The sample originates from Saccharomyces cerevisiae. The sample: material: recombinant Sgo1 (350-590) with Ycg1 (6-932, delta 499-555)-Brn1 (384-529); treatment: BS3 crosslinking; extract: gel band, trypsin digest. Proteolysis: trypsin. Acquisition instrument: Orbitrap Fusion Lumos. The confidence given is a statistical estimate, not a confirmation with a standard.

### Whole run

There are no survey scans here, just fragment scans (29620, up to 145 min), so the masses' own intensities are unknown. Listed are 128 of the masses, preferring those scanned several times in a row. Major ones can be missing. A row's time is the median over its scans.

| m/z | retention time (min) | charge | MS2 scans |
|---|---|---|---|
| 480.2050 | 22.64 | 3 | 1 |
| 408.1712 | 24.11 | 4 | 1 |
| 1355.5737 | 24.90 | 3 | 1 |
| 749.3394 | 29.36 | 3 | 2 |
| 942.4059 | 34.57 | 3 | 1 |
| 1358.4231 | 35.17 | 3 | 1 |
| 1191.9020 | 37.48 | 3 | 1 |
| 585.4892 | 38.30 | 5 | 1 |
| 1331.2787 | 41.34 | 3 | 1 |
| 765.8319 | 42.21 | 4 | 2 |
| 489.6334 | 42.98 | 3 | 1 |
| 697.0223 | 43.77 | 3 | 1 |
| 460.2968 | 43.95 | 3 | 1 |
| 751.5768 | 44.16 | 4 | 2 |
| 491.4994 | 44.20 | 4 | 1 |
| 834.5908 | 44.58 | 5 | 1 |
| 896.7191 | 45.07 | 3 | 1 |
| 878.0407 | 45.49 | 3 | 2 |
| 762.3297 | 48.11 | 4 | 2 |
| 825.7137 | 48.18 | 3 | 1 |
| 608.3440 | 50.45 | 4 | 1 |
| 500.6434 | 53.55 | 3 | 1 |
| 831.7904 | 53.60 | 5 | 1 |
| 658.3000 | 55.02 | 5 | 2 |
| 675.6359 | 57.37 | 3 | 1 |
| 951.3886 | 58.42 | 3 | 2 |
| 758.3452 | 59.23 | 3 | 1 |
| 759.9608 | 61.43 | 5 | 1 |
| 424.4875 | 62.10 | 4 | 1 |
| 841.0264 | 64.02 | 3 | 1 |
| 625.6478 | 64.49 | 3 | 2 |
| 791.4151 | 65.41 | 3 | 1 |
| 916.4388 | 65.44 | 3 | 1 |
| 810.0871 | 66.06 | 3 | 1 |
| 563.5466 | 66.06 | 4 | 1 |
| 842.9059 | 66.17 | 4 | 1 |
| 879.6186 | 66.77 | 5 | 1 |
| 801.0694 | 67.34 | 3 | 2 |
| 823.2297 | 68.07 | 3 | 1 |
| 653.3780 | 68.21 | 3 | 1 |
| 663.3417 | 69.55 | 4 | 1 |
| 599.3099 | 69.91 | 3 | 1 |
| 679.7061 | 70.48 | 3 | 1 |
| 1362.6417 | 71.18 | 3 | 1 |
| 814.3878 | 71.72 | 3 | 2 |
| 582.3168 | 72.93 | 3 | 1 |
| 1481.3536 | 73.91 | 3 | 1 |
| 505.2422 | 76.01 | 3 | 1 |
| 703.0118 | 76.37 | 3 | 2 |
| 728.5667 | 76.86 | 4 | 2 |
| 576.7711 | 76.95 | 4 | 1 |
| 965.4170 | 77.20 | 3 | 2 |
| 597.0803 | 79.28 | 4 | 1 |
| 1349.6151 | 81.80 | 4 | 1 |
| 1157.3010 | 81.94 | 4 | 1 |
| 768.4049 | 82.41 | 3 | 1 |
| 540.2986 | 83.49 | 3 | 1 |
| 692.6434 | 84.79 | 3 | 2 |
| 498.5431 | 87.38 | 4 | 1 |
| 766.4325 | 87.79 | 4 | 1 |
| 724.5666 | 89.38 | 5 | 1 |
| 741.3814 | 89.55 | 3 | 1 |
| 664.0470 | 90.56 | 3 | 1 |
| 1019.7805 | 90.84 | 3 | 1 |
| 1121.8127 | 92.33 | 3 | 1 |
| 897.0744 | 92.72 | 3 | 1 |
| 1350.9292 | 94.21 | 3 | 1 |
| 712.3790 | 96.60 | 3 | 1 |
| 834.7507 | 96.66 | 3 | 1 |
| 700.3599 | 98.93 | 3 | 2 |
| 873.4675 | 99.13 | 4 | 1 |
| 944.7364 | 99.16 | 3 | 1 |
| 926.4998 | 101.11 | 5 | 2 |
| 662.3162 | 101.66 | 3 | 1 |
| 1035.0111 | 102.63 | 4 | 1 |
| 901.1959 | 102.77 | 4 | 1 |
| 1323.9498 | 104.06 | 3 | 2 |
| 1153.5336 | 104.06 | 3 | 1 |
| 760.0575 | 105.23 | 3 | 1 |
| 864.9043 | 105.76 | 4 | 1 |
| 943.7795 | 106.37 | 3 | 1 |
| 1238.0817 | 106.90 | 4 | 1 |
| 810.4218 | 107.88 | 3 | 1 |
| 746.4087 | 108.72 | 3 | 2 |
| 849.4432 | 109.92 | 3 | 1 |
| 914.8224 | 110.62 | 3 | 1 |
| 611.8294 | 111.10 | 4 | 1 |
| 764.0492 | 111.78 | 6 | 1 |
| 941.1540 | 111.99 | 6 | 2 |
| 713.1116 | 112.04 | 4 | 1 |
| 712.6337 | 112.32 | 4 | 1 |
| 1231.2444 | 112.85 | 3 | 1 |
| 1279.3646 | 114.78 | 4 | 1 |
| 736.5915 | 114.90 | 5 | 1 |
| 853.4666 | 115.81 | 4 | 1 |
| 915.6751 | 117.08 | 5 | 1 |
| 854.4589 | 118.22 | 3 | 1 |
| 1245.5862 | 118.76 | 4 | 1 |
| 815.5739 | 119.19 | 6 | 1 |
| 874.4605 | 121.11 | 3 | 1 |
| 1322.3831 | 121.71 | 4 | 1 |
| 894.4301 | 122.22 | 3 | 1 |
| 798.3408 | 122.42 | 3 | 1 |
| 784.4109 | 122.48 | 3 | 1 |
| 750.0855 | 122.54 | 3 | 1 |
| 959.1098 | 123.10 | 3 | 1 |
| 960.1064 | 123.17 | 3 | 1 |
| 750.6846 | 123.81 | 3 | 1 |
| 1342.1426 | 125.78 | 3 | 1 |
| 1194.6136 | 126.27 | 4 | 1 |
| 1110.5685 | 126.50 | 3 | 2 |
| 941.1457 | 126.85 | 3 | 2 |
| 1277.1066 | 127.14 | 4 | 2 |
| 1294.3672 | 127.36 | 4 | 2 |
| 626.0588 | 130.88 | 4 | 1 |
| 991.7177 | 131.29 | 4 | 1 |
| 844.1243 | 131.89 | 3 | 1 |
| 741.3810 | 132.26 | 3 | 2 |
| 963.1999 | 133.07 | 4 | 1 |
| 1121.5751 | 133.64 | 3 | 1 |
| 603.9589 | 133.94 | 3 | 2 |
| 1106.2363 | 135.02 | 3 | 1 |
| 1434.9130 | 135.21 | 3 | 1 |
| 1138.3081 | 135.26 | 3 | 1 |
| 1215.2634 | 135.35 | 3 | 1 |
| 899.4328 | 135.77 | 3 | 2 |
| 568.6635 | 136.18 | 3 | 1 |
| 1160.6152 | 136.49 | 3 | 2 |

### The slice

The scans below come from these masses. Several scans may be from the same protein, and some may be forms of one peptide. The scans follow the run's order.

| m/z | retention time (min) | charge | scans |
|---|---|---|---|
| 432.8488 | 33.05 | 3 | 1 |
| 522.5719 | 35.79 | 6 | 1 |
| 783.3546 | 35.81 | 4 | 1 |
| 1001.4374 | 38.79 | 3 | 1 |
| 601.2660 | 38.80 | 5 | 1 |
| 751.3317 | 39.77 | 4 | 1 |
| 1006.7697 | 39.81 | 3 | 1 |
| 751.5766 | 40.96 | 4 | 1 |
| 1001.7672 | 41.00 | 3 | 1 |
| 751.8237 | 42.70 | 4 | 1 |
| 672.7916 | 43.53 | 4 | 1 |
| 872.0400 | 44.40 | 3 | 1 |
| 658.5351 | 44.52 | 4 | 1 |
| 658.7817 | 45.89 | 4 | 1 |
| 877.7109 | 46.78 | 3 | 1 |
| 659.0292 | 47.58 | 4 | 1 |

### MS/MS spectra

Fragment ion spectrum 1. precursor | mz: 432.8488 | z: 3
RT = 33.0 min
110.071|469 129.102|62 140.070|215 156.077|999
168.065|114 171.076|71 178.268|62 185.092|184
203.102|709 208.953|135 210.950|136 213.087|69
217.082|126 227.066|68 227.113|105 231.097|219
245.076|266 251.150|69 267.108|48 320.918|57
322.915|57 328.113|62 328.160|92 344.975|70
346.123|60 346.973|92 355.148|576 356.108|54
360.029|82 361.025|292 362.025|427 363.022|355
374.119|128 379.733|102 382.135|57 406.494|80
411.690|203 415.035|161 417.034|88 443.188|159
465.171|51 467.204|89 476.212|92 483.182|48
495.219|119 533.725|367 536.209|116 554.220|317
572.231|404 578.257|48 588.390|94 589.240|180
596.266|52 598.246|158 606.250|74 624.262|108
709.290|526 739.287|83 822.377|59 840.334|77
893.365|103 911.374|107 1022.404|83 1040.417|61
Peak assignments: 156.08 is y1, 203.10 is a2, 355.15 is y6^2, 709.29 is y6, 110.07 is imm H, 572.23 is y5, 533.73 is y9^2, 554.22 is y5-H2O, 245.08 is ED internal, 231.10 is b2, 411.69 is y7^2, 589.24 is y10-H2O^2, 443.19 is y4, 598.25 is y10^2, 374.12 is EDE internal, 217.08 is DT internal, 495.22 is DEIH internal, 227.11 is y2, 476.21 is y8^2, 328.16 is y3, 467.20 is y8-H2O^2, 213.09 is b2-H2O, 251.15 is IH internal, 227.07 is ED-H2O internal, 328.11 is b3-H2O, 346.12 is b3, 822.38 is y7, 382.14 is HED internal, 356.11 is EDE-H2O internal, 267.11 is HE internal, 483.18 is HEDT internal
Best candidate: TEDEIHEDTAH
Certainty: 99%
Source protein: Shugoshin (SGO1, Q08490)

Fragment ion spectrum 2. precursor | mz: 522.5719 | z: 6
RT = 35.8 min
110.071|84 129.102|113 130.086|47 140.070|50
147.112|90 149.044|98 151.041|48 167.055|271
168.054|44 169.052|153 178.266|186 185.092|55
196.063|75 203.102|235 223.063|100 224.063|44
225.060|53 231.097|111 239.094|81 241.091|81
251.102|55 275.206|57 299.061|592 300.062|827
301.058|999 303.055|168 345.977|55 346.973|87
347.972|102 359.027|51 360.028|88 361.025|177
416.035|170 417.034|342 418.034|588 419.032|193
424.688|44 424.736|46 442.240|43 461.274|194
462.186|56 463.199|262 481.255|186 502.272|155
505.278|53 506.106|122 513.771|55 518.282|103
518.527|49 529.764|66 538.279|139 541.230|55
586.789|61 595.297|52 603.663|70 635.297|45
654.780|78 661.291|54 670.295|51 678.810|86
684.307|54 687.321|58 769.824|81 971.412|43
Peak assignments: 203.10 is a2, 481.26 is y8^2, 538.28 is y9^2, 129.10 is y1-H2O, 231.10 is b2, 147.11 is y1, 110.07 is imm H, 769.82 is b13^2, 529.76 is y9-NH3^2, 586.79 is y10-NH3^2, 687.32 is y12-NH3^2, 275.21 is y2, 595.30 is y10^2, 130.09 is y1-NH3, 971.41 is b17^2
Best candidate: TEDEIHEDTAHLM[Oxidation]TTSNNNSNNKNEKK
Certainty: 90%
Source protein: Shugoshin (SGO1, Q08490)

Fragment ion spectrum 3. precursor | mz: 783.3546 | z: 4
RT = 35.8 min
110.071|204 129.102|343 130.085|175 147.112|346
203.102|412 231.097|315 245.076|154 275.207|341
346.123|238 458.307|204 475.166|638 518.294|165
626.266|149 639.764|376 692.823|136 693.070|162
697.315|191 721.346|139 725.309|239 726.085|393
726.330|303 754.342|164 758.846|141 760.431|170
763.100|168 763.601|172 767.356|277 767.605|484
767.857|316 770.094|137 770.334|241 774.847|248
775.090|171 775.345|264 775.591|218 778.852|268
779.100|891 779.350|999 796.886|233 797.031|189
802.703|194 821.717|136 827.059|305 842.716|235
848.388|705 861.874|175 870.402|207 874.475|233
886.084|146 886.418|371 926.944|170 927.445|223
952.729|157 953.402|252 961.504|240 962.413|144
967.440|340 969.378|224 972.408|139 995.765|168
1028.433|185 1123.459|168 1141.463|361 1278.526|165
Same neutral mass as scan 2, in a different charge state and at about the same time. The peaks in common include scan 2's b2, y1 and y2.
Peak assignments: 779.35 is precursor-NH3^4 M+1, 779.10 is precursor-NH3^4, 848.39 is y22^3, 475.17 is b4, 767.61 is precursor-CH4SO^4 M+1, 203.10 is a2, 639.76 is b11^2, 886.42 is y23^3 M+1, 1141.46 is b10, 147.11 is y1, 129.10 is y1-H2O, 275.21 is y2, 967.44 is y25^3, 767.86 is precursor-CH4SO^4 M+2, 231.10 is b2, 767.36 is precursor-CH4SO^4, 778.85 is precursor-H2O^4, 961.50 is y8, 725.31 is b6, 346.12 is b3, 796.89 is y14^2, 874.48 is y7, 969.38 is b8, 927.45 is y16^2 M+1, 870.40 is y15^2, 110.07 is imm H, 802.70 is y21^3, 697.32 is a6, 1028.43 is b18^2, 861.87 is b15-H2O^2, 130.09 is y1-NH3, 926.94 is y16^2, 760.43 is y6, 1123.46 is b10-H2O, 518.29 is y4, 1278.53 is b11, 952.73 is b25^3, 245.08 is ED internal, 886.08 is y23^3, 962.41 is b17-H2O^2, 721.35 is y19^3
Best candidate: TEDEIHEDTAHLM[Oxidation]TTSNNNSNNKNEKK
Certainty: 99%
Source protein: Shugoshin (SGO1, Q08490)

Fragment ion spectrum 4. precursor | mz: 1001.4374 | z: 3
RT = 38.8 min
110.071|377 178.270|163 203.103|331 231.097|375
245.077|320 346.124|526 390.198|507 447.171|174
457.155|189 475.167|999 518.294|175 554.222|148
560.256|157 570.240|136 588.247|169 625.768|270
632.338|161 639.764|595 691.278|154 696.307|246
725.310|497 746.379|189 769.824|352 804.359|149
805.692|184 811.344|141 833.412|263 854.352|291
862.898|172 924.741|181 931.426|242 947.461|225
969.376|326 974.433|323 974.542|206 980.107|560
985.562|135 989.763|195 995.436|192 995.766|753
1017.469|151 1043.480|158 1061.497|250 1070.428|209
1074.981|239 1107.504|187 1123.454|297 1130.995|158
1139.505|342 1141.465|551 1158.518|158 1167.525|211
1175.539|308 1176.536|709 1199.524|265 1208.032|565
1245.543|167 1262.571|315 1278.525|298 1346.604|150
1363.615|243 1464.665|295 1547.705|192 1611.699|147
Relative to scan 3, the neutral mass is about 128.10 Da lighter. Recurring here: scan 3's b2, b3, b4, b6, b8, b10, b11 and b11^2. Moved by the same mass, divided by the ion's charge: that scan's y4 to 390.20 (y3 here), y6 to 632.34 (y5 here), y7 to 746.38 (y6 here), y8 to 833.41 (y7 here), y16^2 to 862.90 (y15^2 here).
Peak assignments: 475.17 is b4, 995.77 is precursor-NH3^3, 639.76 is b11^2, 1208.03 is y21^2, 980.11 is precursor-CH4SO^3, 1141.47 is b10, 346.12 is b3, 390.20 is y3, 725.31 is b6, 110.07 is imm H, 231.10 is b2, 769.82 is b13^2, 1139.51 is y20^2, 203.10 is a2, 969.38 is b8, 245.08 is ED internal, 1262.57 is y11, 1175.54 is y10, 1278.53 is b11, 1123.45 is b10-H2O, 1464.67 is y13, 854.35 is b7, 1199.52 is y21-NH3^2, 833.41 is y7, 1061.50 is y9, 696.31 is b12^2, 1363.62 is y12, 931.43 is y16^2, 1074.98 is y19^2, 947.46 is y8, 1070.43 is b9, 995.44 is precursor-H2O^3, 1547.71 is y14-CH4SO, 457.16 is b4-H2O, 746.38 is y6, 1107.50 is y20-CH4SO^2, 924.74 is y24^3, 518.29 is y4, 447.17 is a4, 862.90 is y15^2, 588.25 is b5, 1245.54 is y11-NH3, 632.34 is y5, 1043.48 is y9-H2O, 1131.00 is y20-NH3^2, 1158.52 is y10-NH3, 560.26 is a5, 1017.47 is y18^2, 1346.60 is y12-NH3, 1611.70 is y14, 811.34 is b14-H2O^2, 570.24 is b5-H2O
Best candidate: TEDEIHEDTAHLM[Oxidation]TTSNNNSNNKNEK
Certainty: 99%
Source protein: Shugoshin (SGO1, Q08490)

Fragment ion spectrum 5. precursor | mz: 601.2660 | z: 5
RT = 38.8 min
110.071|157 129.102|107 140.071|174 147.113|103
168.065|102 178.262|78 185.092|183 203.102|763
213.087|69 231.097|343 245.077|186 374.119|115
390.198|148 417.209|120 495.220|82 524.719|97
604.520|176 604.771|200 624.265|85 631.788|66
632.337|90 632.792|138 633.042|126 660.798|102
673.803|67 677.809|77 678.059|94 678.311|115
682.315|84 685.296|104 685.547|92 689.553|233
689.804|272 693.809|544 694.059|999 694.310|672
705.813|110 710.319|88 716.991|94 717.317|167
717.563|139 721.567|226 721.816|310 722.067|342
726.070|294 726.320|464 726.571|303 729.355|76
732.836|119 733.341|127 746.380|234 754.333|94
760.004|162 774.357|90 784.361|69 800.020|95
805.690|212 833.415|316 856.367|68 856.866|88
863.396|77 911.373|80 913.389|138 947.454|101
Same neutral mass as scan 4, in a different charge state and at about the same time. Shared peaks include that scan's b2, y3, y5, y6, y7 and y8.
Peak assignments: 203.10 is a2, 231.10 is b2, 833.42 is y7, 746.38 is y6, 805.69 is y21^3, 760.00 is y20^3, 110.07 is imm H, 390.20 is y3, 733.34 is y13^2 M+1, 417.21 is y7^2, 732.84 is y13^2, 374.12 is EDE internal, 129.10 is y1-H2O, 147.11 is y1, 947.45 is y8, 716.99 is y19^3, 632.34 is y5, 682.32 is y12^2, 495.22 is DEIH internal, 729.36 is y6-NH3, 213.09 is b2-H2O, 673.80 is y12-NH3^2, 631.79 is y11^2
Best candidate: TEDEIHEDTAHLM[Oxidation]TTSNNNSNNKNEK
Certainty: 98%
Source protein: Shugoshin (SGO1, Q08490)

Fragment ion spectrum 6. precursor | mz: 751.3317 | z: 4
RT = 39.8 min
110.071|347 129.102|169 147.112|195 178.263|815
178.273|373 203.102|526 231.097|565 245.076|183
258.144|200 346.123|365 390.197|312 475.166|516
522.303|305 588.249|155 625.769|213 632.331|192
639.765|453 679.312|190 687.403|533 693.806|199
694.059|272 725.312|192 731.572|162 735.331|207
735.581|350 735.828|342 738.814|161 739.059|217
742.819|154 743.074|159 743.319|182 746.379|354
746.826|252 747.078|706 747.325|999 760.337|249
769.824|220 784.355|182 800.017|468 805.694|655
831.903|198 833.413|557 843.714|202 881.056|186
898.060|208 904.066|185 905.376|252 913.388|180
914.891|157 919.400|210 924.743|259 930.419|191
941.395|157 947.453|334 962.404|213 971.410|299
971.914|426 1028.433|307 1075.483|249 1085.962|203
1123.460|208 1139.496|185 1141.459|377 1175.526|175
Same neutral mass as scan 5, at another charge. Recurring here: that scan's b2, y1, y3, y5, y6, y7, y8 and y21^3.
Peak assignments: 747.33 is precursor-NH3^4 M+1, 747.08 is precursor-NH3^4, 805.69 is y21^3, 231.10 is b2, 833.41 is y7, 203.10 is a2, 475.17 is b4, 639.77 is b11^2, 971.91 is b17^2 M+1, 1141.46 is b10, 346.12 is b3, 746.38 is y6, 735.58 is precursor-CH4SO^4 M+1, 110.07 is imm H, 735.83 is precursor-CH4SO^4 M+2, 947.45 is y8, 390.20 is y3, 1028.43 is b18^2, 971.41 is b17^2, 694.06 is y24^4 M+1, 924.74 is y24^3, 905.38 is b16-H2O^2, 746.83 is precursor-H2O^4, 769.82 is b13^2, 962.40 is b17-H2O^2, 1123.46 is b10-H2O, 735.33 is precursor-CH4SO^4, 258.14 is y2-H2O, 693.81 is y24^4, 147.11 is y1, 725.31 is b6, 632.33 is y5, 930.42 is y8-NH3, 1139.50 is y20^2, 245.08 is ED internal, 1175.53 is y10, 129.10 is y1-H2O, 588.25 is b5
Best candidate: TEDEIHEDTAHLM[Oxidation]TTSNNNSNNKNEK
Certainty: 99%
Source protein: Shugoshin (SGO1, Q08490)

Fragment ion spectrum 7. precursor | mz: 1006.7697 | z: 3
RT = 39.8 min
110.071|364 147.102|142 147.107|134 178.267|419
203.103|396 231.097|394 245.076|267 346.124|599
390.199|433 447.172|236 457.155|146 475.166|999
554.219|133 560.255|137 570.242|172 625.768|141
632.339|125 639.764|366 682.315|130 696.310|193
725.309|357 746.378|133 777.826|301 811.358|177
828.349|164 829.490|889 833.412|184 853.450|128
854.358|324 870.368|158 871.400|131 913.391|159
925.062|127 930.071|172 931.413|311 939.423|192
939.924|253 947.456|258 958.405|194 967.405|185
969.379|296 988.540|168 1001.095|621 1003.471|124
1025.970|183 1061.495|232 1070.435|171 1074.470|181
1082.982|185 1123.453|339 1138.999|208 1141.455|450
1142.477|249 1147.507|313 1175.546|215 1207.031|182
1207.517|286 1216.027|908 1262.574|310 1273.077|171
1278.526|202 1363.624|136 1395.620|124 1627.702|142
Relative to scan 6, the neutral mass is about 15.99 Da heavier. Shared peaks include scan 6's b10, b11^2, y3, y5, y6, y7, y8 and y10. Shifted by that mass, divided by the ion's charge: that scan's b13^2 to 777.83, y20^2 to 1147.51, y24^3 to 930.07.
Peak assignments: 475.17 is b4, 1216.03 is y21^2, 1001.10 is precursor-NH3^3, 346.12 is b3, 1141.46 is b10, 390.20 is y3, 203.10 is a2, 231.10 is b2, 639.76 is b11^2, 110.07 is imm H, 725.31 is b6, 1123.45 is b10-H2O, 854.36 is b7, 1147.51 is y20^2, 1262.57 is y11, 777.83 is b13^2, 969.38 is b8, 1207.52 is y21-NH3^2, 245.08 is ED internal, 947.46 is y8, 939.92 is y16^2 M+1, 447.17 is a4, 1061.50 is y9, 1175.55 is y10, 1139.00 is y20-NH3^2, 1278.53 is b11, 696.31 is b12^2, 939.42 is y16^2, 1082.98 is y19^2, 833.41 is y7, 1207.03 is y21-H2O^2, 1074.47 is y19-NH3^2, 570.24 is b5-H2O, 930.07 is y24^3, 1070.44 is b9, 828.35 is b14^2, 913.39 is b16-H2O^2, 457.16 is b4-H2O, 1627.70 is y14, 1363.62 is y12, 746.38 is y6, 682.32 is y12^2, 632.34 is y5
Best candidate: TEDEIHEDTAHLM[Dioxidation]TTSNNNSNNKNEK
Certainty: 90%
Source protein: Shugoshin (SGO1, Q08490)

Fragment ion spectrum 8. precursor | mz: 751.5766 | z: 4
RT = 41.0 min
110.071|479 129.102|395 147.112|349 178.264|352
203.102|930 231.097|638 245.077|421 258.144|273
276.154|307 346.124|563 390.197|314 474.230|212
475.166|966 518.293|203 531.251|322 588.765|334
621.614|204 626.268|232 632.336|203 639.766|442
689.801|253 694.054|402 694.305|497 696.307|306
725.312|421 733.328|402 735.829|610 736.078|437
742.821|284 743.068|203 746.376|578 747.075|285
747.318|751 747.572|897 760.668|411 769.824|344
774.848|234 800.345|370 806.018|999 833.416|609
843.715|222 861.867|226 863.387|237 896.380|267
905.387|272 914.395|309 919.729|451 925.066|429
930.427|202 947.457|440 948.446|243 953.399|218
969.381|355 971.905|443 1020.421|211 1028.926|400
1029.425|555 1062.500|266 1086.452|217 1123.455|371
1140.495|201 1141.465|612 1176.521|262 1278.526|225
Relative to scan 6, this peptide measures about 0.98 Da heavier. Recurring here: that scan's b11^2, b13^2, y1, y3, y5, y6, y7 and y8. Shifted by that mass, divided by the ion's charge: that scan's b17^2 to 971.91, b18^2 to 1028.93, y10 to 1176.52, y21^3 to 806.02, y24^3 to 925.07.
Peak assignments: 806.02 is y21^3, 475.17 is b4, 203.10 is a2, 747.57 is precursor-NH3^4 M+1, 747.32 is precursor-NH3^4, 231.10 is b2, 1141.47 is b10, 833.42 is y7, 746.38 is y6, 346.12 is b3, 1029.43 is b18^2 M+1, 694.31 is y24^4 M+1, 110.07 is imm H, 971.91 is b17^2, 639.77 is b11^2, 947.46 is y8, 925.07 is y24^3, 245.08 is ED internal, 725.31 is b6, 733.33 is y13^2, 694.05 is y24^4, 1028.93 is b18^2, 129.10 is y1-H2O, 1123.46 is b10-H2O, 969.38 is b8, 147.11 is y1, 769.82 is b13^2, 588.77 is y10^2, 531.25 is y9^2, 390.20 is y3, 914.40 is b16^2, 276.15 is y2, 696.31 is b12^2, 747.08 is precursor-H2O^4, 258.14 is y2-H2O, 905.39 is b16-H2O^2, 1176.52 is y10, 863.39 is y15^2, 861.87 is b15-H2O^2, 1278.53 is b11, 843.72 is y22^3, 474.23 is y8^2, 1020.42 is b18-NH3^2, 621.61 is y16^3, 632.34 is y5, 518.29 is y4, 930.43 is y8-NH3
Best candidate: TEDEIHEDTAHLM[Oxidation]TTSN[Deamidated]NNSNNKNEK
Certainty: 60%
Not ruled out: TEDEIHEDTAHLM[Oxidation]TTSNN[Deamidated]NSNNKNEK (35%)
The doubt is over which residue is modified.
Source protein: Shugoshin (SGO1, Q08490)

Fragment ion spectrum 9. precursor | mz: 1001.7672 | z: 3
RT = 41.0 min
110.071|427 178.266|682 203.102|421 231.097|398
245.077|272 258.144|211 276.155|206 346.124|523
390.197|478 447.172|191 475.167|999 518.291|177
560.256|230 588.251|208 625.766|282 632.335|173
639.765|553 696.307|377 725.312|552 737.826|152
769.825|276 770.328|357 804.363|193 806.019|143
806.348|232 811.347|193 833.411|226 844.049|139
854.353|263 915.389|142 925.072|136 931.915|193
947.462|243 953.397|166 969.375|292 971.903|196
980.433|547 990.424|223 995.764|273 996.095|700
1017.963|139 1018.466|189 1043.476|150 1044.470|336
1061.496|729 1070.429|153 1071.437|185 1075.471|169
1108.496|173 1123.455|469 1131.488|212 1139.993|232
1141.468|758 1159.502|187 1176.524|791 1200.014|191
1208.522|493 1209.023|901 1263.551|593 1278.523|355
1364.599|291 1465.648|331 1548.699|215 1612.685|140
Relative to scan 6, the neutral mass is about 0.98 Da heavier. Recurring here: scan 6's b6, b10, b11^2, b13^2, y3, y5, y7 and y8. Moved by the same mass, divided by the ion's charge: that scan's b17^2 to 971.90, y10 to 1176.52, y20^2 to 1139.99, y24^3 to 925.07.
Peak assignments: 475.17 is b4, 1209.02 is y21^2 M+1, 1176.52 is y10, 1141.47 is b10, 1061.50 is y9, 996.10 is precursor-NH3^3, 1263.55 is y11, 639.77 is b11^2, 725.31 is b6, 980.43 is precursor-CH4SO^3, 346.12 is b3, 1208.52 is y21^2, 390.20 is y3, 1123.46 is b10-H2O, 110.07 is imm H, 203.10 is a2, 231.10 is b2, 696.31 is b12^2, 770.33 is b13^2 M+1, 1278.52 is b11, 1044.47 is y9-NH3, 1465.65 is y13, 969.38 is b8, 1364.60 is y12, 769.83 is b13^2, 995.76 is precursor-H2O^3, 245.08 is ED internal, 854.35 is b7, 947.46 is y8, 1139.99 is y20^2, 560.26 is a5, 833.41 is y7, 1131.49 is y20-NH3^2, 258.14 is y2-H2O, 588.25 is b5, 276.16 is y2, 971.90 is b17^2, 931.92 is y16^2, 811.35 is b14-H2O^2, 1200.01 is y21-NH3^2, 447.17 is a4, 1018.47 is y18^2 M+1, 1159.50 is y10-NH3, 1071.44 is b9 M+1, 518.29 is y4, 632.34 is y5, 1075.47 is y19^2, 1070.43 is b9, 1043.48 is y9-H2O, 1612.69 is y14, 1017.96 is y18^2, 925.07 is y24^3
Best candidate: TEDEIHEDTAHLM[Oxidation]TTSN[Deamidated]NNSNNKNEK
Certainty: 98%
Source protein: Shugoshin (SGO1, Q08490)

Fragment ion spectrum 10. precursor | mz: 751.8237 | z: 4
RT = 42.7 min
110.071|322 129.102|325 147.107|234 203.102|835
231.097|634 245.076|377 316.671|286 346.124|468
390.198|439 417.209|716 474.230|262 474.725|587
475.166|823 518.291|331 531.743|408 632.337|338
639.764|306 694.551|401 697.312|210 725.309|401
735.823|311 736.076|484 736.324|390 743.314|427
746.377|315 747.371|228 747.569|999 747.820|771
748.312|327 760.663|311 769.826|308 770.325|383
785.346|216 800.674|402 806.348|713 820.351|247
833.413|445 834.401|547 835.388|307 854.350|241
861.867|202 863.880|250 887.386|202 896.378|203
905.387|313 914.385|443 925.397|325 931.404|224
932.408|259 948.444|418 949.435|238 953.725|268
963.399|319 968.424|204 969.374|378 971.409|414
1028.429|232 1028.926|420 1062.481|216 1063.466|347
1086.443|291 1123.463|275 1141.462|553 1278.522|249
Peak assignments: 747.57 is precursor-NH3^4, 203.10 is a2, 475.17 is b4, 747.82 is precursor-NH3^4 M+1, 417.21 is y7^2, 806.35 is y21^3, 231.10 is b2, 474.73 is y8^2, 1141.46 is b10, 736.08 is precursor-CH4SO^4 M+1, 346.12 is b3, 833.41 is y7, 914.39 is b16^2, 390.20 is y3, 1028.93 is b18^2, 948.44 is y8, 971.41 is b17^2, 725.31 is b6, 736.32 is precursor-CH4SO^4 M+2, 770.33 is b13^2 M+1, 969.37 is b8, 245.08 is ED internal, 1063.47 is y9, 632.34 is y5, 518.29 is y4, 129.10 is y1-H2O, 925.40 is y24^3, 110.07 is imm H, 746.38 is y6, 905.39 is b16-H2O^2, 735.82 is precursor-CH4SO^4, 760.66 is y20^3, 769.83 is b13^2, 639.76 is b11^2, 1086.44 is b19^2, 316.67 is y5^2, 1123.46 is b10-H2O, 932.41 is y16^2, 863.88 is y15^2, 1278.52 is b11, 820.35 is b14^2, 854.35 is b7, 931.40 is y8-NH3, 697.31 is a6, 861.87 is b15-H2O^2
Best candidate: TEDEIHEDTAHLM[Oxidation]TTSNN[Deamidated]N[Deamidated]SNNKNEK
Certainty: 50%
Not ruled out: TEDEIHEDTAHLM[Oxidation]TTSN[Deamidated]NN[Deamidated]SNNKNEK (25%); TEDEIHEDTAHLM[Oxidation]TTSN[Deamidated]N[Deamidated]NSNNKNEK (10%); TEDEIHEDTAHLM[Oxidation]TTSNN[Deamidated]NSN[Deamidated]NKNEK (5%)
The doubt is over which residue is modified.
Source protein: Shugoshin (SGO1, Q08490)

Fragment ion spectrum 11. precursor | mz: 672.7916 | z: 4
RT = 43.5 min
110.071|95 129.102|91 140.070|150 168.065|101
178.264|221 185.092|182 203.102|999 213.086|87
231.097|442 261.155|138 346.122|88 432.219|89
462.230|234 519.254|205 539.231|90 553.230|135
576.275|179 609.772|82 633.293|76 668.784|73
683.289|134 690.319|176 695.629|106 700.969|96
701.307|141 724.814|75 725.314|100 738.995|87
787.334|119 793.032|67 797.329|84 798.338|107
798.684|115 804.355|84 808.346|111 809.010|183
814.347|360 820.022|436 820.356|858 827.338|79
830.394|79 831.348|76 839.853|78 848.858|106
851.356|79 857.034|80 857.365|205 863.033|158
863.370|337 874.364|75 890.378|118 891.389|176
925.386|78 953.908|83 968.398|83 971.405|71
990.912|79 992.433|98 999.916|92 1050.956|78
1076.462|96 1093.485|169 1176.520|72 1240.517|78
Peak assignments: 203.10 is a2, 820.36 is y21^3 M+1, 231.10 is b2, 820.02 is y21^3, 863.37 is y22^3 M+1, 462.23 is y4, 576.28 is y5, 891.39 is y8, 690.32 is y6, 1093.49 is y10, 863.03 is y22^3, 701.31 is y18^3 M+1, 261.16 is y2, 787.33 is y7-NH3, 890.38 is b15-H2O^2, 798.34 is b13^2, 848.86 is b14^2, 725.31 is b12^2 M+1, 992.43 is y9, 1076.46 is y10-NH3, 700.97 is y18^3, 110.07 is imm H, 999.92 is b17^2, 129.10 is y1-H2O, 346.12 is b3, 213.09 is b2-H2O, 804.36 is y7, 953.91 is y17^2, 990.91 is b17-H2O^2, 839.85 is b14-H2O^2, 1050.96 is y18^2, 1240.52 is y11, 874.36 is y8-NH3, 724.81 is b12^2, 668.78 is y12-NH3^2, 1176.52 is y11-CH4SO
Best candidate: TEDEIH[Carbamidomethyl]EDTAHLM[Oxidation]TTSNNNSNNK
Certainty: 40%
Not ruled out: TEDEIHEDTAH[Carbamidomethyl]LM[Oxidation]TTSNNNSNNK (15%); TEDEIHED[Carbamidomethyl]TAHLM[Oxidation]TTSNNNSNNK (5%); TEDE[Carbamidomethyl]IHEDTAHLM[Oxidation]TTSNNNSNNK (5%)
The doubt is over which residue is modified.
Source protein: Shugoshin (SGO1, Q08490), if the peptide is right

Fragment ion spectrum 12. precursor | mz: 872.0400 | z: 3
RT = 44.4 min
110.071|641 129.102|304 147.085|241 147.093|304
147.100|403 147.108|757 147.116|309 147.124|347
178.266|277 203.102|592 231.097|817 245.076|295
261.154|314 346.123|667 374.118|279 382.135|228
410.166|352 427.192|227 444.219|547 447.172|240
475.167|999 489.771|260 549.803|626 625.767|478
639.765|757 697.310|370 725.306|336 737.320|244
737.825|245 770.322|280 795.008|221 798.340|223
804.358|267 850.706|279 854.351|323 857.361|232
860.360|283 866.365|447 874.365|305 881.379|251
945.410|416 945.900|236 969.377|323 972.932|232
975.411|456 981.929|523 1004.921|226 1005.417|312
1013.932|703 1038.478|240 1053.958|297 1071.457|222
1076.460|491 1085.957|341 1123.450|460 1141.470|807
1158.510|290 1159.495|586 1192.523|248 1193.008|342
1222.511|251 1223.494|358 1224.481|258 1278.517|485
Peak assignments: 475.17 is b4, 231.10 is b2, 1141.47 is b10, 639.77 is b11^2, 1013.93 is y18^2, 346.12 is b3, 110.07 is imm H, 203.10 is a2, 1159.50 is y11-CH4SO, 981.93 is y18-CH4SO^2, 1076.46 is y10, 1278.52 is b11, 1123.45 is b10-H2O, 975.41 is y9, 866.37 is precursor-NH3^3, 945.41 is y17^2, 697.31 is a6, 1223.49 is y11, 725.31 is b6, 969.38 is b8, 854.35 is b7, 261.15 is y2, 1005.42 is y18-NH3^2, 874.37 is y8, 129.10 is y1-H2O, 245.08 is ED internal, 850.71 is precursor-CH4SO^3, 374.12 is EDE internal, 737.83 is y13^2 M+1, 737.32 is y13^2, 447.17 is a4, 382.14 is HED internal, 427.19 is y4-H2O, 1004.92 is y18-H2O^2
Best candidate: TEDEIHEDTAHLM[Oxidation]TTSNNNSN[Ammonia-loss]NK
Certainty: 20%
Not ruled out: TEDEIHEDTAHLM[Oxidation]TTSNNN[Ammonia-loss]SNNK (15%); TEDEIHEDTAHLM[Oxidation]TTSN[Ammonia-loss]NNSNNK (15%); TEDEIHEDTAHLM[Oxidation]TTSNN[Ammonia-loss]NSNNK (15%)
The doubt is over which residue is modified.
Source protein: Shugoshin (SGO1, Q08490), if the peptide is right

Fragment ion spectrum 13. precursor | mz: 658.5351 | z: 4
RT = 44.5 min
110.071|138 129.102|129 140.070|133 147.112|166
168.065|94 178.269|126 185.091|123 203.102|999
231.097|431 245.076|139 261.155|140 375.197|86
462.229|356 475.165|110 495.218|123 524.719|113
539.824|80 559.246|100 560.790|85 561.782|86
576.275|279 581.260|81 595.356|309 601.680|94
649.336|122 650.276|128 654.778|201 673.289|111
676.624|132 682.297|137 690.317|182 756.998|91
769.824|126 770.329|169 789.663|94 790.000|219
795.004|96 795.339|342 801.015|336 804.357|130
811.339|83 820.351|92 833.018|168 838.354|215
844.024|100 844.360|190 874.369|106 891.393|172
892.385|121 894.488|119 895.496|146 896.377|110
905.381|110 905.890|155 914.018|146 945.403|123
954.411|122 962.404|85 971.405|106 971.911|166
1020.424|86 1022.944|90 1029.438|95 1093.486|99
Relative to scan 4, this peptide measures about 371.18 Da lighter. Recurring here: that scan's b2, b4 and b13^2. Shifted by that mass: that scan's y4 to 147.11 (y1 here), y5 to 261.16 (y2 here), y6 to 375.20 (y3 here), y7 to 462.23 (y4 here), y8 to 576.28 (y5 here).
Peak assignments: 203.10 is a2, 231.10 is b2, 462.23 is y4, 801.02 is y21^3, 576.28 is y5, 844.36 is y22^3 M+1, 690.32 is y6, 891.39 is y8, 770.33 is b13^2 M+1, 147.11 is y1, 971.91 is b17^2 M+1, 905.89 is b16-H2O^2 M+1, 261.16 is y2, 245.08 is ED internal, 110.07 is imm H, 804.36 is y7, 129.10 is y1-H2O, 769.82 is b13^2, 945.40 is y17-NH3^2, 495.22 is DEIH internal, 673.29 is y6-NH3, 475.17 is b4, 905.38 is b16-H2O^2, 874.37 is y8-NH3, 971.41 is b17^2, 559.25 is y5-NH3, 844.02 is y22^3, 1093.49 is y10, 820.35 is b14^2, 375.20 is y3, 962.40 is b17-H2O^2, 811.34 is b14-H2O^2
Best candidate: TEDEIHEDTAHLM[Oxidation]TTSNNNSNNK
Certainty: 99%
Source protein: Shugoshin (SGO1, Q08490)

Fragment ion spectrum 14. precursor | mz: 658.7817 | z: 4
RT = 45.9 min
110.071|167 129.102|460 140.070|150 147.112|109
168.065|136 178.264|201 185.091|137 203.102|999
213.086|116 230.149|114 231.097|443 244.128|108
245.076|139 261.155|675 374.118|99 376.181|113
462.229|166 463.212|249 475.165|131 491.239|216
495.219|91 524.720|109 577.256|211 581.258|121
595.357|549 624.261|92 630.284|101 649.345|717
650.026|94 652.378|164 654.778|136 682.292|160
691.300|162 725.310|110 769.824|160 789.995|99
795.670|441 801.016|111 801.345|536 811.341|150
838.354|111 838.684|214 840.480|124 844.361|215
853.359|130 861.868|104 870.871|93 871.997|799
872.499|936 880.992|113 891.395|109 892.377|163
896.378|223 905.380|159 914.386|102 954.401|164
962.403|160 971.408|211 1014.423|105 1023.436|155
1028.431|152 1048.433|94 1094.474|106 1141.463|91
Compared with scan 13, this peptide measures about 0.99 Da heavier. The peaks in common include that scan's b2, b4, b13^2, b17^2, y1 and y2. Shifted by that mass: that scan's y3 to 376.18, y4 to 463.21, y5 to 577.26, y6 to 691.30, y8 to 892.38.
Peak assignments: 203.10 is a2, 261.16 is y2, 801.35 is y21^3, 129.10 is y1-H2O, 231.10 is b2, 463.21 is y4, 844.36 is y22^3, 971.41 is b17^2, 577.26 is y5, 110.07 is imm H, 954.40 is y17^2, 892.38 is y8, 691.30 is y6, 769.82 is b13^2, 682.29 is y18^3, 962.40 is b17-H2O^2, 905.38 is b16-H2O^2, 1028.43 is b18^2, 811.34 is b14-H2O^2, 245.08 is ED internal, 475.17 is b4, 213.09 is b2-H2O, 376.18 is y3, 725.31 is b6, 147.11 is y1, 244.13 is y2-NH3, 1094.47 is y10, 1014.42 is y18-NH3^2, 861.87 is b15-H2O^2, 914.39 is b16^2, 374.12 is EDE internal, 870.87 is b15^2, 495.22 is DEIH internal, 1141.46 is b10
Best candidate: TEDEIHEDTAHLM[Oxidation]TTSNNNSN[Deamidated]NK
Certainty: 85%
Not ruled out: TEDEIHEDTAHLM[Oxidation]TTSNNN[Deamidated]SNNK (10%)
The doubt is over which residue is modified.
Source protein: Shugoshin (SGO1, Q08490)

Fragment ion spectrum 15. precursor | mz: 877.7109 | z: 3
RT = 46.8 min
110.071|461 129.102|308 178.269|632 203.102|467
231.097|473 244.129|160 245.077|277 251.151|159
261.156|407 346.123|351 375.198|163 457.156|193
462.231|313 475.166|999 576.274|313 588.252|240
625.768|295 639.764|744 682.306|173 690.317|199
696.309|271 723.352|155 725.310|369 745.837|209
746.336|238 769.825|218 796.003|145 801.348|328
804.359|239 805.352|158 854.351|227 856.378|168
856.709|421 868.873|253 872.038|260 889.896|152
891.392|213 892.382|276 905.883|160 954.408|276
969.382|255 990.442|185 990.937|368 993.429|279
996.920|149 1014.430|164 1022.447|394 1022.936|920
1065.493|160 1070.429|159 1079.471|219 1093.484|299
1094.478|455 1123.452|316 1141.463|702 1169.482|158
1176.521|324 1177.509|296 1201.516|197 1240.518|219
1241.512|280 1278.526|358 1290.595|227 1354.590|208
The same neutral mass as scan 13, in a different charge state, but 2 min later. The peaks in common include that scan's y2, y3, y4, y5, y6, y7, y8 and y10.
Peak assignments: 475.17 is b4, 639.76 is b11^2, 1141.46 is b10, 231.10 is b2, 203.10 is a2, 110.07 is imm H, 856.71 is precursor-CH4SO^3 M+1, 261.16 is y2, 1022.45 is y18^2, 725.31 is b6, 990.94 is y18-CH4SO^2 M+1, 1278.53 is b11, 346.12 is b3, 1176.52 is y11-CH4SO, 1123.45 is b10-H2O, 462.23 is y4, 576.27 is y5, 129.10 is y1-H2O, 1093.48 is y10, 1241.51 is y11 M+1, 245.08 is ED internal, 696.31 is b12^2, 872.04 is precursor-NH3^3, 969.38 is b8, 588.25 is b5, 804.36 is y7, 746.34 is y13^2 M+1, 854.35 is b7, 1240.52 is y11, 769.83 is b13^2, 891.39 is y8, 745.84 is y13^2, 690.32 is y6, 457.16 is b4-H2O, 990.44 is y18-CH4SO^2, 856.38 is precursor-CH4SO^3, 375.20 is y3, 244.13 is y2-NH3, 251.15 is IH internal, 1070.43 is b9
Best candidate: TEDEIHEDTAHLM[Oxidation]TTSNNNSNNK
Certainty: 99%
Source protein: Shugoshin (SGO1, Q08490)

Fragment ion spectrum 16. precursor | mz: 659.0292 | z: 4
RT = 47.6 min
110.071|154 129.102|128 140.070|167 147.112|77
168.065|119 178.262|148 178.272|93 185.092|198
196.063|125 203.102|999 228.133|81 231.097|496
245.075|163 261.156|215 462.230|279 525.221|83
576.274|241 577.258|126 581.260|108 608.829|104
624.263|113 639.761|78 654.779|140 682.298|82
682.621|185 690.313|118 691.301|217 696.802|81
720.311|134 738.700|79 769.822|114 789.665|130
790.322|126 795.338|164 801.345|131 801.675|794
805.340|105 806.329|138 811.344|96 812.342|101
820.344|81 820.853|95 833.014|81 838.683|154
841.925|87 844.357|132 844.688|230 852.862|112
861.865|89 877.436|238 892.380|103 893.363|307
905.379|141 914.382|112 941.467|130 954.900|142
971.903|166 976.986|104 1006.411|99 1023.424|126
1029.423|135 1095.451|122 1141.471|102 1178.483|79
Against scan 14, this peptide measures about 0.99 Da heavier. Recurring here: scan 14's b2, b10, b13^2, b16^2, y1, y2 and y6. Moved by the same mass, divided by the ion's charge: scan 14's b17^2 to 971.90, y8 to 893.36, y10 to 1095.45, y17^2 to 954.90, y18^3 to 682.62.
Peak assignments: 203.10 is a2, 801.68 is y21^3, 231.10 is b2, 893.36 is y8, 462.23 is y4, 576.27 is y5, 844.69 is y22^3, 691.30 is y6, 261.16 is y2, 682.62 is y18^3, 971.90 is b17^2, 245.08 is ED internal, 110.07 is imm H, 954.90 is y17^2, 905.38 is b16-H2O^2, 654.78 is precursor-NH3^4, 806.33 is y7, 1029.42 is b18^2, 720.31 is y19^3, 129.10 is y1-H2O, 1023.42 is y18^2, 1095.45 is y10, 769.82 is b13^2, 914.38 is b16^2, 1141.47 is b10, 811.34 is b14-H2O^2, 820.85 is b14^2 M+1, 861.87 is b15-H2O^2, 820.34 is b14^2, 1178.48 is b21-NH3^2, 639.76 is b11^2, 147.11 is y1
Best candidate: TEDEIHEDTAHLM[Oxidation]TTSN[Deamidated]N[Deamidated]NSNNK
Certainty: 50%
Not ruled out: TEDEIHEDTAHLM[Oxidation]TTSN[Deamidated]NN[Deamidated]SNNK (40%)
The doubt is over which residue is modified.
Source protein: Shugoshin (SGO1, Q08490)

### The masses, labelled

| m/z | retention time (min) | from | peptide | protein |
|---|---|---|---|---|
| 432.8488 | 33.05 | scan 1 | TEDEIHEDTAH | SGO1 |
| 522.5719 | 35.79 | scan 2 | TEDEIHEDTAHLM[Oxidation]TTSNNNSNNKNEKK | SGO1 |
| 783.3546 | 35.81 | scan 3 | TEDEIHEDTAHLM[Oxidation]TTSNNNSNNKNEKK | SGO1 |
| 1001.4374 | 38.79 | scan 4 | TEDEIHEDTAHLM[Oxidation]TTSNNNSNNKNEK | SGO1 |
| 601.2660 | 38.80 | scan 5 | TEDEIHEDTAHLM[Oxidation]TTSNNNSNNKNEK | SGO1 |
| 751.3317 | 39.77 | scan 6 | TEDEIHEDTAHLM[Oxidation]TTSNNNSNNKNEK | SGO1 |
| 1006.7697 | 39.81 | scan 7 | TEDEIHEDTAHLM[Dioxidation]TTSNNNSNNKNEK | SGO1 |
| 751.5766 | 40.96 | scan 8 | TEDEIHEDTAHLM[Oxidation]TTSN[Deamidated]NNSNNKNEK (site uncertain) | SGO1 |
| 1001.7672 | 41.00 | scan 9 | TEDEIHEDTAHLM[Oxidation]TTSN[Deamidated]NNSNNKNEK | SGO1 |
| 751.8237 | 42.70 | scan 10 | TEDEIHEDTAHLM[Oxidation]TTSNN[Deamidated]N[Deamidated]SNNKNEK (site uncertain) | SGO1 |
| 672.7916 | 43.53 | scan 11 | TEDEIH[Carbamidomethyl]EDTAHLM[Oxidation]TTSNNNSNNK (only a guess) | SGO1, if the peptide is right |
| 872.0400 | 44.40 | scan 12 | TEDEIHEDTAHLM[Oxidation]TTSNNNSN[Ammonia-loss]NK (only a guess) | SGO1, if the peptide is right |
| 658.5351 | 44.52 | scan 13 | TEDEIHEDTAHLM[Oxidation]TTSNNNSNNK | SGO1 |
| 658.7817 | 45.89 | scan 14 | TEDEIHEDTAHLM[Oxidation]TTSNNNSN[Deamidated]NK (site uncertain) | SGO1 |
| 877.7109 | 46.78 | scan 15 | TEDEIHEDTAHLM[Oxidation]TTSNNNSNNK | SGO1 |
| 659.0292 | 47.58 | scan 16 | TEDEIHEDTAHLM[Oxidation]TTSN[Deamidated]N[Deamidated]NSNNK (site uncertain) | SGO1 |

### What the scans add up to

- Scans 1, 2, 3, 4, 5, 6, 7, 8, 9, 10, 13, 14, 15 and 16: 4 peptides of Shugoshin (SGO1, Q08490). These scans cover residues 450-476 of its 590 residues. Scans 11 and 12 may belong here too.